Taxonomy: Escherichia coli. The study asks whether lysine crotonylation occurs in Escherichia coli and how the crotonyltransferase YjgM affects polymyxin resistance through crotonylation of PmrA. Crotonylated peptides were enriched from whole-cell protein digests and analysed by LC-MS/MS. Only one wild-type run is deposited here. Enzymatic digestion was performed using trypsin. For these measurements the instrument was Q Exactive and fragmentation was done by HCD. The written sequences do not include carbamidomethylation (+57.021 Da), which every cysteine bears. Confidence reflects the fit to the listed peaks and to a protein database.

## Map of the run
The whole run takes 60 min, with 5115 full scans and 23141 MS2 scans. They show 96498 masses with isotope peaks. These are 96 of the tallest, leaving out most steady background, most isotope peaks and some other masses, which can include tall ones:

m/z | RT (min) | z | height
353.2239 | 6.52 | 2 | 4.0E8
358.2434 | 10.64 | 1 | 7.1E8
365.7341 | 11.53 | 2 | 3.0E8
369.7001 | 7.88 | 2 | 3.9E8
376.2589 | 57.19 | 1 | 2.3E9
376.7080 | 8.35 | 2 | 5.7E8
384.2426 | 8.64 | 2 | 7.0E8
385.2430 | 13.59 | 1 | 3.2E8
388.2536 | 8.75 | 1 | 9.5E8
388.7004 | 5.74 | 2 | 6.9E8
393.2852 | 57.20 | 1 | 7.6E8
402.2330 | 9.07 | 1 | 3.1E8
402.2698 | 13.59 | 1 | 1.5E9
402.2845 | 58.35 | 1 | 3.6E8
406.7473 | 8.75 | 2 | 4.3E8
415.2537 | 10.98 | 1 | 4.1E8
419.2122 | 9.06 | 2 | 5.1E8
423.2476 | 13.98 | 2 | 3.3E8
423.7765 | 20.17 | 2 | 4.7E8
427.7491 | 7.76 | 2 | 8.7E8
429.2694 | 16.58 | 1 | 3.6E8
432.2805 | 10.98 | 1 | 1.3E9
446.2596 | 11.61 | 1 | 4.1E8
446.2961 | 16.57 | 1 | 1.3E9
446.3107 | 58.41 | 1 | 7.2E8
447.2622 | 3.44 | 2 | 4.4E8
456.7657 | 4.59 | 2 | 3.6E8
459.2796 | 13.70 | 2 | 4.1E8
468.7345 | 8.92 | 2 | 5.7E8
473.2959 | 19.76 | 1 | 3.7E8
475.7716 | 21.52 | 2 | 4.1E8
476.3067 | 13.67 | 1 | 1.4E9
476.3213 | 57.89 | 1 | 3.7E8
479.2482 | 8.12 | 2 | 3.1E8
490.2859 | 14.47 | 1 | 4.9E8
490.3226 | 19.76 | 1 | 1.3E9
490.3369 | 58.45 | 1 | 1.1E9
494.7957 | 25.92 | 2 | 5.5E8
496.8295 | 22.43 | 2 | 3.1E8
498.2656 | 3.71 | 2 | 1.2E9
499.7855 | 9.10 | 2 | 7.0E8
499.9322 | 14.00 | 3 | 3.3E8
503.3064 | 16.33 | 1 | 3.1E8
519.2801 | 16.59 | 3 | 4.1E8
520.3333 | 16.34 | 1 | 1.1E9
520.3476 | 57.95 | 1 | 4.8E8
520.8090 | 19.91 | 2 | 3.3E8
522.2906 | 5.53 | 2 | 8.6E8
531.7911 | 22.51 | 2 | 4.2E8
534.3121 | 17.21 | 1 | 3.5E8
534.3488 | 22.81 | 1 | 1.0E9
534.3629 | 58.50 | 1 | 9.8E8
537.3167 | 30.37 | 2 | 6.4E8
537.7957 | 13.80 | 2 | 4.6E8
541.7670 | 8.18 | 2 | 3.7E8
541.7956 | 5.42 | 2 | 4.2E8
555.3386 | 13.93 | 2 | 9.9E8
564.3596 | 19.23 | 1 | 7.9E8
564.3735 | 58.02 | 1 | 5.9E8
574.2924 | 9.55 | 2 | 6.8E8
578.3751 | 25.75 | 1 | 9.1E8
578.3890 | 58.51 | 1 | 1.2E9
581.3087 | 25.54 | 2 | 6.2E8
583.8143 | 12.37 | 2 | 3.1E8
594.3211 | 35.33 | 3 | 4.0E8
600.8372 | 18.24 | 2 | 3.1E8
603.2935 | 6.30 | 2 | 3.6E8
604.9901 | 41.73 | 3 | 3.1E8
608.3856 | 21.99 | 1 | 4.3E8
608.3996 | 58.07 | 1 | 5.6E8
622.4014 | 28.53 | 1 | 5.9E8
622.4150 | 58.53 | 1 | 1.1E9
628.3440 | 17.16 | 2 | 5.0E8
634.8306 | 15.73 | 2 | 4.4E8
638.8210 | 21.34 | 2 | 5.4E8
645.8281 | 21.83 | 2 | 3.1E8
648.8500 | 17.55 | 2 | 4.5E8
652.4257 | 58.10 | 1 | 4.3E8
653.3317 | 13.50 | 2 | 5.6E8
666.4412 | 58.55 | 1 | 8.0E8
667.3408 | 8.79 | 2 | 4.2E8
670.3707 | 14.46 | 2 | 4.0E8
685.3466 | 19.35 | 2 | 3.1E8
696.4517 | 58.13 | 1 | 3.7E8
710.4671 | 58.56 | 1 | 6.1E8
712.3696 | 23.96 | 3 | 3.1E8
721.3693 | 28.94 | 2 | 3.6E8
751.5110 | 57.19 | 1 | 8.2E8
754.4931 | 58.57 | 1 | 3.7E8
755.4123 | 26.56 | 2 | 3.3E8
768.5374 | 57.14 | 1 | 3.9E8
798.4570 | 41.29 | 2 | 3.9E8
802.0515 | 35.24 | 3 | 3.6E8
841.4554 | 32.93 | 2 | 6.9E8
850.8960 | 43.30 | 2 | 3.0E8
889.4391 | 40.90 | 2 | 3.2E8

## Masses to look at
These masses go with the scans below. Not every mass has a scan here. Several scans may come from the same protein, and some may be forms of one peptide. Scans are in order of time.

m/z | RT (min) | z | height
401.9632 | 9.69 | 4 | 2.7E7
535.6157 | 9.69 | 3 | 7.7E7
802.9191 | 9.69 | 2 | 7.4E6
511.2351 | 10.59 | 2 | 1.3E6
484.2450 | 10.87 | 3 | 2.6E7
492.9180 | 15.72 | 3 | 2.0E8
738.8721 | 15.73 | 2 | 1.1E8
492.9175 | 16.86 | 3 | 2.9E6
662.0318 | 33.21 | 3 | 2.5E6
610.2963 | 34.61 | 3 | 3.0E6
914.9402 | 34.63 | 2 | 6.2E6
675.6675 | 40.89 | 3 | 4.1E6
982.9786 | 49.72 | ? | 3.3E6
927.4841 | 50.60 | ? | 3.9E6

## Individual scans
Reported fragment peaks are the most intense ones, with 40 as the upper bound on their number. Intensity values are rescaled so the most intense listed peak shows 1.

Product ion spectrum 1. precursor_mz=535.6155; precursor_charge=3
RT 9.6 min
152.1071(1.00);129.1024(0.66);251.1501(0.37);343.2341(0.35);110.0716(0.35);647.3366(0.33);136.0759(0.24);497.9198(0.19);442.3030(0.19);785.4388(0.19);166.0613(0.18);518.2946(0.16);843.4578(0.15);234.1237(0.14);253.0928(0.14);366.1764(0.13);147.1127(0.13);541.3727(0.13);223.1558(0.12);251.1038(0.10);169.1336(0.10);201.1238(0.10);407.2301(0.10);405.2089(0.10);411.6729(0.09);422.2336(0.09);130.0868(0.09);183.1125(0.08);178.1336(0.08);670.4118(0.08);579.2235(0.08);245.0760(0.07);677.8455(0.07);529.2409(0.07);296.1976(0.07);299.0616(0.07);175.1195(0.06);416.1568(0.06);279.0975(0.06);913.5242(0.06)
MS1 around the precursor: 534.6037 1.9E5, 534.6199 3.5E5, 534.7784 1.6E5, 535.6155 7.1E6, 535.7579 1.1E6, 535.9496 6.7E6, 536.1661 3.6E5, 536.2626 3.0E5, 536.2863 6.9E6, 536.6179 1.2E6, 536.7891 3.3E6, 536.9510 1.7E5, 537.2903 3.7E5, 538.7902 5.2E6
Fragment assignments: y1 +K (147.1127) | y2 +K(+68.03) (343.2341) | y3 +V (442.3030) | y4 +V (541.3727) | y5 +E (670.4118) | y6 +D (785.4388) | y10 2+ (677.8455) | y11 3+ +H (497.9198) | b2 +LH (251.1501) | b3 +D (366.1764) | b4 +Y (529.2409) | y1-H2O (129.1024) | y1-NH3 (130.0868) | a2 (223.1558) | HDY internal (416.1568) | HDYY internal (579.2235) | H immonium (110.0716) | Y immonium (136.0759)
Peptide matches: {"LHDYYKDEVVK(+68.03)K": "very high"}

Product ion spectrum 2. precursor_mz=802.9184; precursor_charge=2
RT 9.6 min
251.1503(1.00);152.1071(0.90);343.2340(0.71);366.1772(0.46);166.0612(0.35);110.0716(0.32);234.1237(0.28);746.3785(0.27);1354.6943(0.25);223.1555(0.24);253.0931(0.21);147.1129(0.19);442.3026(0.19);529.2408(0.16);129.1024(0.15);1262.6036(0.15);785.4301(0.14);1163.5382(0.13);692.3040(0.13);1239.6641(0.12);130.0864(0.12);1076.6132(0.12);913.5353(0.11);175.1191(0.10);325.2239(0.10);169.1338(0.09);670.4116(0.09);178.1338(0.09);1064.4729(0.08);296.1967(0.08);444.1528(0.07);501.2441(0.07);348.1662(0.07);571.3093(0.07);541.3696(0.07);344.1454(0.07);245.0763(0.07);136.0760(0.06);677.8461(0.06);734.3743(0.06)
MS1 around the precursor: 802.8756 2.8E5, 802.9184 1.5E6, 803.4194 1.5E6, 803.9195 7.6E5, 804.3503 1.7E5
The same neutral mass as scan 1, in a different charge state and at about the same time. Recurring here: that scan's b3, b4, y1, y2, y3, y4, y5 and y10 2+.
Fragment assignments: y1 +K (147.1129) | y2 +K(+68.03) (343.2340) | y3 +V (442.3026) | y4 +V (541.3696) | y5 +E (670.4116) | y7 +KD (913.5353) | y9 +YY (1239.6641) | y10 +D (1354.6943) | y10 2+ (677.8461) | y11 2+ +H (746.3785) | b2 +LH (251.1503) | b3 +D (366.1772) | b4 +Y (529.2408) | b5 +Y (692.3040) | b8 +KDE (1064.4729) | b9 +V (1163.5382) | b10 +V (1262.6036) | y1-H2O (129.1024) | y1-NH3 (130.0864) | y2-H2O (325.2239) | b3-H2O (348.1662) | a2 (223.1555) | a4 (501.2441) | DE internal (245.0763) | HD internal (253.0931) | VK(+68.03) internal (296.1967) | DEV internal (344.1454) | H immonium (110.0716) | Y immonium (136.0760)
Peptide matches: {"LHDYYKDEVVK(+68.03)K": "very high"}

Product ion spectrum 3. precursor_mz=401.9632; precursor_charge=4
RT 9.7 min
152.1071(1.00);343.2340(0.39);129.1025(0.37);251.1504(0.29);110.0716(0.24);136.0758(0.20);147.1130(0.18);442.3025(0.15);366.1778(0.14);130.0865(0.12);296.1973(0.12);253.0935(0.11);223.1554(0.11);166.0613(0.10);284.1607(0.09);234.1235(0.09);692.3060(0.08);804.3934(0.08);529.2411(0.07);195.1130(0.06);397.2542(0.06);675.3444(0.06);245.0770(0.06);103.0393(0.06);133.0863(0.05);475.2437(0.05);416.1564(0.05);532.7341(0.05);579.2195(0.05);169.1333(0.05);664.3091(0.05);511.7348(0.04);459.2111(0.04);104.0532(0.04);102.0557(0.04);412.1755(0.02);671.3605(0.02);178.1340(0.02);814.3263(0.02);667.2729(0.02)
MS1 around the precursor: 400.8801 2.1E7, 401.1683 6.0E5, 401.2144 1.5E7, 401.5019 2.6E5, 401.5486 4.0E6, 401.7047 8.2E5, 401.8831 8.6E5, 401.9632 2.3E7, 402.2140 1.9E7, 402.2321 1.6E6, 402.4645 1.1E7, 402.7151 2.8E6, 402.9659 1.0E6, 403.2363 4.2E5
Same neutral mass as scan 1, at another charge and at about the same time. The peaks in common include that scan's b2, b3, b4, y1, y2 and y3.
Fragment assignments: y1 +K (147.1130) | y2 +K(+68.03) (343.2340) | y3 +V (442.3025) | b2 +LH (251.1504) | b3 +D (366.1778) | b4 +Y (529.2411) | b5 +Y (692.3060) | b8 2+ +KDE (532.7341) | y1-H2O (129.1025) | y1-NH3 (130.0865) | b7-H2O 2+ (459.2111) | a2 (223.1554) | a5 (664.3091) | DE internal (245.0770) | HD internal (253.0935) | VK(+68.03) internal (296.1973) | HDY internal (416.1564) | HDYY internal (579.2195) | E immonium (102.0557) | H immonium (110.0716) | Y immonium (136.0758)
Peptide matches: {"LHDYYKDEVVK(+68.03)K": "very high"}

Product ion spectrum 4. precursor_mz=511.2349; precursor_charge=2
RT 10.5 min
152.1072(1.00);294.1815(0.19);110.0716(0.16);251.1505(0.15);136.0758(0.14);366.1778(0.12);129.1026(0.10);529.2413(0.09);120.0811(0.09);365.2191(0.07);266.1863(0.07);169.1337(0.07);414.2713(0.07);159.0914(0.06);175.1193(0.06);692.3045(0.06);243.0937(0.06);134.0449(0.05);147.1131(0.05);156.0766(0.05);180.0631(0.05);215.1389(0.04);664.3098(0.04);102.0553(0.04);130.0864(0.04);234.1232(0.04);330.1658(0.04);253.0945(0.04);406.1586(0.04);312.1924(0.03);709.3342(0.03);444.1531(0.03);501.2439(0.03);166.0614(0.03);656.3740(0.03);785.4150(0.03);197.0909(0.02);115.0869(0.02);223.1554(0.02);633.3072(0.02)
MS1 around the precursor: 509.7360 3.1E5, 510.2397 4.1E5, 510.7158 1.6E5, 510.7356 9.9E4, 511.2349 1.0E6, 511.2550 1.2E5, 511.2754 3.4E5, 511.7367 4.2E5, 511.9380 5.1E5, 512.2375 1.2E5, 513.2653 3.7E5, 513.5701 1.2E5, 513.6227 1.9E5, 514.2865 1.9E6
Relative to scan 2, the neutral mass is about 583.37 Da lighter. Shared peaks include scan 2's b2, b3, b4 and b5. Moved by the same mass: scan 2's y7 to 330.1658 (y2 here).
Fragment assignments: y1 +D (134.0449) | y2 +K(+68.03) (330.1658) | b2 +LH (251.1505) | b3 +D (366.1778) | b4 +Y (529.2413) | b5 +Y (692.3045) | a2 (223.1554) | a4 (501.2439) | a5 (664.3098) | H immonium (110.0716) | Y immonium (136.0758)
Peptide matches: {"LHDYYK(+68.03)D": "high"}

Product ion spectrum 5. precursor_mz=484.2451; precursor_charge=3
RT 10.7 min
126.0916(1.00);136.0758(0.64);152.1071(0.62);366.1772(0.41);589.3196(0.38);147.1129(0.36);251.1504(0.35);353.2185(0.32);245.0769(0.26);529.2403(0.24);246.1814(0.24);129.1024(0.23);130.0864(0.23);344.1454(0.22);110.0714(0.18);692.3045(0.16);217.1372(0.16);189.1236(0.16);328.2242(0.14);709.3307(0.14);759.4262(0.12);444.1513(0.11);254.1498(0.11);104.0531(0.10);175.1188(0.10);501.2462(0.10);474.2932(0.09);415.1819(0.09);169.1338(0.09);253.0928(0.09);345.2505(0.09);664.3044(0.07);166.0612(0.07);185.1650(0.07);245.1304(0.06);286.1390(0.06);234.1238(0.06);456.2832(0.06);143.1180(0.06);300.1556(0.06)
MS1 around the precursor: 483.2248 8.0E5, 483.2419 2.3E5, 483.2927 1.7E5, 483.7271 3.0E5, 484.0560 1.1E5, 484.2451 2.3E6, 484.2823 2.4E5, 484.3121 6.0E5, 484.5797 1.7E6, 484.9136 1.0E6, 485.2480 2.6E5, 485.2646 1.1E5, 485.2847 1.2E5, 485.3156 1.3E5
Compared with scan 2, this peptide measures about 154.11 Da lighter. Recurring here: scan 2's b2, b3, b4, b5 and y1. Shifted by that mass: that scan's y7 to 759.4262 (y6 here).
Fragment assignments: y1 +K (147.1129) | y2 +V (246.1814) | y3 +V (345.2505) | y4 +E (474.2932) | y5 +D (589.3196) | y6 +K(+42.01) (759.4262) | b2 +LH (251.1504) | b3 +D (366.1772) | b4 +Y (529.2403) | b5 +Y (692.3045) | y1-H2O (129.1024) | y1-NH3 (130.0864) | y3-NH3 (328.2242) | y4-H2O (456.2832) | a4 (501.2462) | DE internal (245.0769) | HD internal (253.0928) | K(+42.01)D internal (286.1390) | DEV internal (344.1454) | K(+42.01)DE internal (415.1819) | H immonium (110.0714) | K(ac)-NH3 immonium (126.0916) | Y immonium (136.0758) | K(ac) immonium (143.1180)
Peptide matches: {"LHDYYK(+42.01)DEVVK": "high"}

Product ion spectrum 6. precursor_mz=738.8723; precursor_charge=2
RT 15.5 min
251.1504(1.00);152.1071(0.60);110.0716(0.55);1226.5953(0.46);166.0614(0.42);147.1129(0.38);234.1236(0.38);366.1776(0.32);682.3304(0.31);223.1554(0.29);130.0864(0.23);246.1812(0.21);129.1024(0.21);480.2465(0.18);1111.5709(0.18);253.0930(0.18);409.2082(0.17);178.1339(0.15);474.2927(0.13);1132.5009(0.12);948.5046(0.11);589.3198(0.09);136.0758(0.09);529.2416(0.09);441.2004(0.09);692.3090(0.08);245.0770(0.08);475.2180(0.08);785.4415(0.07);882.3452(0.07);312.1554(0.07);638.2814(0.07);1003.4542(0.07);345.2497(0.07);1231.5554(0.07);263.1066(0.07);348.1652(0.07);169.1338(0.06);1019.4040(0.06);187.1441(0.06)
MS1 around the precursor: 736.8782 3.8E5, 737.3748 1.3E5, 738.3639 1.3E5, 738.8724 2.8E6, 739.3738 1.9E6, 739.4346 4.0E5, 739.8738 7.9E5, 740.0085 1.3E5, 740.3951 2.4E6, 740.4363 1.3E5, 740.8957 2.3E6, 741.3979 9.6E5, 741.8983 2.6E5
Compared with scan 2, this peptide measures about 128.09 Da lighter. Recurring here: that scan's b2, b3, b4, b5 and y1. Shifted by that mass, divided by the ion's charge: that scan's y7 to 785.4415 (y6 here), y9 to 1111.5709 (y8 here), y10 to 1226.5953 (y9 here), y11 2+ to 682.3304 (y10 2+ here).
Fragment assignments: y1 +K (147.1129) | y2 +V (246.1812) | y3 +V (345.2497) | y4 +E (474.2927) | y5 +D (589.3198) | y6 +K(+68.03) (785.4415) | y7 +Y (948.5046) | y8 +Y (1111.5709) | y9 +D (1226.5953) | y10 2+ +H (682.3304) | b2 +LH (251.1504) | b3 +D (366.1776) | b4 +Y (529.2416) | b5 +Y (692.3090) | b7 +K(+68.03)D (1003.4542) | b8 +E (1132.5009) | b9 +V (1231.5554) | y1-H2O (129.1024) | y1-NH3 (130.0864) | b3-H2O (348.1652) | a2 (223.1554) | DE internal (245.0770) | HD internal (253.0930) | K(+68.03)D internal (312.1554) | K(+68.03)DE internal (441.2004) | YK(+68.03)D internal (475.2180) | DYYK(+68.03) internal (638.2814) | H immonium (110.0716) | Y immonium (136.0758)
Peptide matches: {"LHDYYK(+68.03)DEVVK": "very high"}

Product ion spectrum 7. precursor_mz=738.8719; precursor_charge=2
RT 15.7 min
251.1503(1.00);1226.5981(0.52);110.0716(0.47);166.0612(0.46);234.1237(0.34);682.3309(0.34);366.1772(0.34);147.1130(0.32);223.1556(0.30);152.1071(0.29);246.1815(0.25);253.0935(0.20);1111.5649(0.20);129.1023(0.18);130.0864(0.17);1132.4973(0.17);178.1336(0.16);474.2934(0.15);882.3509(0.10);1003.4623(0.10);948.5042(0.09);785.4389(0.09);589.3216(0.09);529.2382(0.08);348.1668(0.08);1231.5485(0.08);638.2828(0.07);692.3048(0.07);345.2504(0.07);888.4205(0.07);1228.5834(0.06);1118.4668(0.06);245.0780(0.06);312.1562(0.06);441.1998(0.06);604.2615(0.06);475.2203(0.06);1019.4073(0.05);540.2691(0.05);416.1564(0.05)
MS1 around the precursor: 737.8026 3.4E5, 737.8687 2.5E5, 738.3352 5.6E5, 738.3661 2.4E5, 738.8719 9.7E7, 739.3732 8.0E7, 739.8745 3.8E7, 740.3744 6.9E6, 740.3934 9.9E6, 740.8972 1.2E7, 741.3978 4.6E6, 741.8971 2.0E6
The same precursor as scan 6 and at about the same time. The peaks in common include that scan's y3, y4, y5, y6, y7, y8, y9 and y10 2+.
Fragment assignments: y1 +K (147.1130) | y2 +V (246.1815) | y3 +V (345.2504) | y4 +E (474.2934) | y5 +D (589.3216) | y6 +K(+68.03) (785.4389) | y7 +Y (948.5042) | y8 +Y (1111.5649) | y9 +D (1226.5981) | y10 2+ +H (682.3309) | b2 +LH (251.1503) | b3 +D (366.1772) | b4 +Y (529.2382) | b5 +Y (692.3048) | b6 +K(+68.03) (888.4205) | b7 +D (1003.4623) | b8 +E (1132.4973) | y1-H2O (129.1023) | y1-NH3 (130.0864) | b3-H2O (348.1668) | a2 (223.1556) | DE internal (245.0780) | HD internal (253.0935) | K(+68.03)D internal (312.1562) | HDY internal (416.1564) | K(+68.03)DE internal (441.1998) | YK(+68.03)D internal (475.2203) | K(+68.03)DEV internal (540.2691) | YK(+68.03)DE internal (604.2615) | DYYK(+68.03) internal (638.2828) | H immonium (110.0716)
Peptide matches: {"LHDYYK(+68.03)DEVVK": "very high"}

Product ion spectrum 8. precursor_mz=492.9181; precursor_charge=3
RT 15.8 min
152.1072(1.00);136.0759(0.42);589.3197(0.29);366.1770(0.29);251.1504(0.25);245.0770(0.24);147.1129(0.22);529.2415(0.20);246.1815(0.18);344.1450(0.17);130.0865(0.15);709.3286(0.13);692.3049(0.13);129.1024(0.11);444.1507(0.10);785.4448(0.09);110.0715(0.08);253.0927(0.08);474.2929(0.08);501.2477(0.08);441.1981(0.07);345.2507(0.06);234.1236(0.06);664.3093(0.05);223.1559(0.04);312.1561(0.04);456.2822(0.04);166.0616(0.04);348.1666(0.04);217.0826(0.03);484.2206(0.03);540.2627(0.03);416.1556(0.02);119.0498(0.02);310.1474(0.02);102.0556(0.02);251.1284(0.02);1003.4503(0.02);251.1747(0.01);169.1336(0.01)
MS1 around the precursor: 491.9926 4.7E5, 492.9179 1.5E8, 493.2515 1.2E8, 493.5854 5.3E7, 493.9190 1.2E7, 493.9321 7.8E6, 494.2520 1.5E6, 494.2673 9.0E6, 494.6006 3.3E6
The same neutral mass as scan 6, at another charge and at about the same time. Shared peaks include that scan's b5, b7, y1, y2, y3, y4, y5 and y6.
Fragment assignments: y1 +K (147.1129) | y2 +V (246.1815) | y3 +V (345.2507) | y4 +E (474.2929) | y5 +D (589.3197) | y6 +K(+68.03) (785.4448) | b2 +LH (251.1504) | b3 +D (366.1770) | b4 +Y (529.2415) | b5 +Y (692.3049) | b7 +K(+68.03)D (1003.4503) | y1-H2O (129.1024) | y1-NH3 (130.0865) | y4-H2O (456.2822) | b3-H2O (348.1666) | a2 (223.1559) | a4 (501.2477) | a5 (664.3093) | DE-CO internal (217.0826) | DE internal (245.0770) | HD internal (253.0927) | K(+68.03)D internal (312.1561) | DEV internal (344.1450) | HDY internal (416.1556) | K(+68.03)DE internal (441.1981) | E immonium (102.0556) | H immonium (110.0715) | Y immonium (136.0759)
Peptide matches: {"LHDYYK(+68.03)DEVVK": "very high"}

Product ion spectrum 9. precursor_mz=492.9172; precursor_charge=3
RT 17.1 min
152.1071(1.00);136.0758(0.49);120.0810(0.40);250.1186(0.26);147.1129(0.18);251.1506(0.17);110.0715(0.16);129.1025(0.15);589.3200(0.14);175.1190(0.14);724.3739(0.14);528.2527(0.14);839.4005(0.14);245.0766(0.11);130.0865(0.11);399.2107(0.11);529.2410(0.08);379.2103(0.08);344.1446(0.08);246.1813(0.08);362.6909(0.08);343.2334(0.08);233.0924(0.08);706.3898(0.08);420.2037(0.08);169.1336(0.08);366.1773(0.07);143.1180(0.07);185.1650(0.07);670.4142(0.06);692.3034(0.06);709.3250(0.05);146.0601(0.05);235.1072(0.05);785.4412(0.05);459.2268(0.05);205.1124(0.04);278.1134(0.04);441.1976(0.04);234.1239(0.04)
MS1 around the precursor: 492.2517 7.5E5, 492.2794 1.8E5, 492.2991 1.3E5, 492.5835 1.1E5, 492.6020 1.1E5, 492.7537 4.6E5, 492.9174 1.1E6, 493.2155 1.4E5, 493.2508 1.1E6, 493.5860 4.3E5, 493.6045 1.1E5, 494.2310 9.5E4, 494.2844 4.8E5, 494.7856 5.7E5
The same neutral mass as scan 6, at another charge, but 2 min later. The peaks in common include scan 6's b2, b3, b4, b5, y1, y2, y5 and y6.
Fragment assignments: y1 +K (147.1129) | y2 +V (246.1813) | y5 +DEV (589.3200) | y6 +K(+68.03) (785.4412) | b2 +LH (251.1506) | b3 +D (366.1773) | b4 +Y (529.2410) | b5 +Y (692.3034) | y1-H2O (129.1025) | y1-NH3 (130.0865) | DEV internal (344.1446) | K(+68.03)DE internal (441.1976) | H immonium (110.0715) | Y immonium (136.0758)
Peptide matches: {"LHDYYK(+68.03)DEVVK": "very high"}

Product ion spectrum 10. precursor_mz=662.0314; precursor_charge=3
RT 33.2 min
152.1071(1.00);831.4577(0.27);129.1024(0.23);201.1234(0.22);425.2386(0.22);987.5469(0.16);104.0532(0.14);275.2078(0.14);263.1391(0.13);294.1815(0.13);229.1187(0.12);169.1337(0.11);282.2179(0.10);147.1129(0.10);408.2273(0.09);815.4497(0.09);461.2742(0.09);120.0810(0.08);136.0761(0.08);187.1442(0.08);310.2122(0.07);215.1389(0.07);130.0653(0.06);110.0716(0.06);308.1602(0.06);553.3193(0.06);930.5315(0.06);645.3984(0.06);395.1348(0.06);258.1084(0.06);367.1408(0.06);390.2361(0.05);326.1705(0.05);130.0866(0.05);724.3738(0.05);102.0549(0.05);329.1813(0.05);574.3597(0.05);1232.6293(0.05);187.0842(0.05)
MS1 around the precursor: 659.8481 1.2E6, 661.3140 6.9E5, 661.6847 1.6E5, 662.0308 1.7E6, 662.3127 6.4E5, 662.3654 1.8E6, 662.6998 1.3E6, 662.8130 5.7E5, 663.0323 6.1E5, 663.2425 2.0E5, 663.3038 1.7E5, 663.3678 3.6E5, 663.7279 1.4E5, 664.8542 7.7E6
Fragment assignments: y1 +K (147.1129) | y2 +K (275.2078) | y3 +D (390.2361) | y4 +A (461.2742) | y5 +I (574.3597) | y6 +A (645.3984) | y8 +GE (831.4577) | y9 +V (930.5315) | y10 +G (987.5469) | y12 +NM (1232.6293) | b2 +VE (229.1187) | b3 +K(+68.03) (425.2386) | y1-H2O (129.1024) | y1-NH3 (130.0866) | a2 (201.1234) | GEA internal (258.1084) | TLN internal (329.1813) | E immonium (102.0549) | M immonium (104.0532)
Peptide matches: {"VEK(+68.03)ITLNMGVGEAIADKK": "very high"}

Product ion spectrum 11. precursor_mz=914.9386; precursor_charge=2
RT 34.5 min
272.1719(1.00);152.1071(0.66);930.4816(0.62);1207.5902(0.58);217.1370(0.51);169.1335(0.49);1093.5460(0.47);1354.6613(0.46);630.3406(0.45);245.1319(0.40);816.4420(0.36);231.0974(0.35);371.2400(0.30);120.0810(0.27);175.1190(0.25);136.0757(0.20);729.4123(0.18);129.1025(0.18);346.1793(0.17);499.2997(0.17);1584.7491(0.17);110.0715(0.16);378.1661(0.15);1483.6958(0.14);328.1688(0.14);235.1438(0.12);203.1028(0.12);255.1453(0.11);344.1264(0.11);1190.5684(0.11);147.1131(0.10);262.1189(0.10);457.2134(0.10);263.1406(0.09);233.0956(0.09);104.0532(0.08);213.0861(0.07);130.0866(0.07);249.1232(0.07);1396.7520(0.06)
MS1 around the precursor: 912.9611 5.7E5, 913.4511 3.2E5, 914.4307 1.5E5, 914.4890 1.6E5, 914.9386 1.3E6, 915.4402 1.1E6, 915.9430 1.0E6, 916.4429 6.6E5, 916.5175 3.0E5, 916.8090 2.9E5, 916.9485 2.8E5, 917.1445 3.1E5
Fragment assignments: y1 +R (175.1190) | y2 +P (272.1719) | y3 +V (371.2400) | y4 +Q (499.2997) | y5 +M (630.3406) | y6 +V (729.4123) | y7 +S (816.4420) | y8 +N (930.4816) | y9 +Y (1093.5460) | y10 +N (1207.5902) | y11 +F (1354.6613) | y12 +E (1483.6958) | y13 +T (1584.7491) | b2 +LM (245.1319) | b3 +T (346.1793) | y2-NH3 (255.1453) | y10-NH3 (1190.5684) | b3-H2O (328.1688) | b4-H2O (457.2134) | a2 (217.1370) | TE-CO internal (203.1028) | TE-H2O internal (213.0861) | TE internal (231.0974) | MT internal (233.0956) | FN internal (262.1189) | TEF internal (378.1661) | M immonium (104.0532) | F immonium (120.0810) | Y immonium (136.0757)
Peptide matches: {"LMTEFNYNSVMQVPR": "very high"}

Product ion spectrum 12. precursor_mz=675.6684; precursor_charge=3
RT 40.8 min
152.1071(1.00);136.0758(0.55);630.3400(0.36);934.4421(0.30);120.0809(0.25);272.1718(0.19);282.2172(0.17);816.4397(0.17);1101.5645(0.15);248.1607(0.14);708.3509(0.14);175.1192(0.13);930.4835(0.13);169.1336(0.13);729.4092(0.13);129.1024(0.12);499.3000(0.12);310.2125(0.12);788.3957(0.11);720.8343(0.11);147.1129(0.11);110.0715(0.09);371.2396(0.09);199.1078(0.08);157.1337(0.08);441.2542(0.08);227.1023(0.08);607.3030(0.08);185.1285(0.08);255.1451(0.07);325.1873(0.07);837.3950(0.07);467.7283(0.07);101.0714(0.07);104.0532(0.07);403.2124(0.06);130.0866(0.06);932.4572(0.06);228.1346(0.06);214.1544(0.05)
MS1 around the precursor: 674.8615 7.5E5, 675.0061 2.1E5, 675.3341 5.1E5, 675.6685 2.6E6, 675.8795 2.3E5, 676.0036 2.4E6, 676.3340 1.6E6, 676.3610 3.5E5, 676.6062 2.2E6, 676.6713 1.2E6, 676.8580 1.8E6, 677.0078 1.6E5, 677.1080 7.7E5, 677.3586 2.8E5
Relative to scan 11, the neutral mass is about 196.12 Da heavier. Recurring here: that scan's y1, y2, y3, y4, y5, y6, y7 and y8. Shifted by that mass: scan 11's b2 to 441.2542 (b3 here).
Fragment assignments: y1 +R (175.1192) | y2 +P (272.1718) | y3 +V (371.2396) | y4 +Q (499.3000) | y5 +M (630.3400) | y6 +V (729.4092) | y7 +S (816.4397) | y8 +N (930.4835) | b2 +K(+68.03)L (310.2125) | b3 +M (441.2542) | b7 (932.4572) | y2-NH3 (255.1451) | a1 (169.1336) | a2 (282.2172) | QV internal (228.1346) | QVP internal (325.1873) | Q immonium (101.0714) | M immonium (104.0532) | F immonium (120.0809) | Y immonium (136.0758)
Peptide matches: {"K(+68.03)LMTEFNYNSVMQVPR": "very high"}

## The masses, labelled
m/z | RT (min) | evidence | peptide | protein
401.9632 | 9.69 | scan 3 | LHDYYKDEVVK(+68.03)K | rplE
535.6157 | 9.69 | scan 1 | LHDYYKDEVVK(+68.03)K | rplE
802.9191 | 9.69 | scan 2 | LHDYYKDEVVK(+68.03)K | rplE
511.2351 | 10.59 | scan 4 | LHDYYK(+68.03)D | rplE
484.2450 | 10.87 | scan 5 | LHDYYK(+42.01)DEVVK | rplE
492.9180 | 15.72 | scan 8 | LHDYYK(+68.03)DEVVK | rplE
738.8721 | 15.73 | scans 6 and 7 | LHDYYK(+68.03)DEVVK | rplE
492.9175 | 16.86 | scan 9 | LHDYYK(+68.03)DEVVK | rplE
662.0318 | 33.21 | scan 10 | VEK(+68.03)ITLNMGVGEAIADKK | rplE
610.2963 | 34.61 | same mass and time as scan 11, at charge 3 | LMTEFNYNSVMQVPR | rplE
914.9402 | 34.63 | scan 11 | LMTEFNYNSVMQVPR | rplE
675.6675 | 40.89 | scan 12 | K(+68.03)LMTEFNYNSVMQVPR | rplE
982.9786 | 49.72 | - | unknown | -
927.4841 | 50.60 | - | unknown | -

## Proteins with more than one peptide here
- Scans 1, 2, 3, 4, 5, 6, 7, 8, 9, 10, 11 and 12: 6 peptides of Large ribosomal subunit protein uL5 (rplE, P62401). These scans cover residues 4-48 of its 179 residues.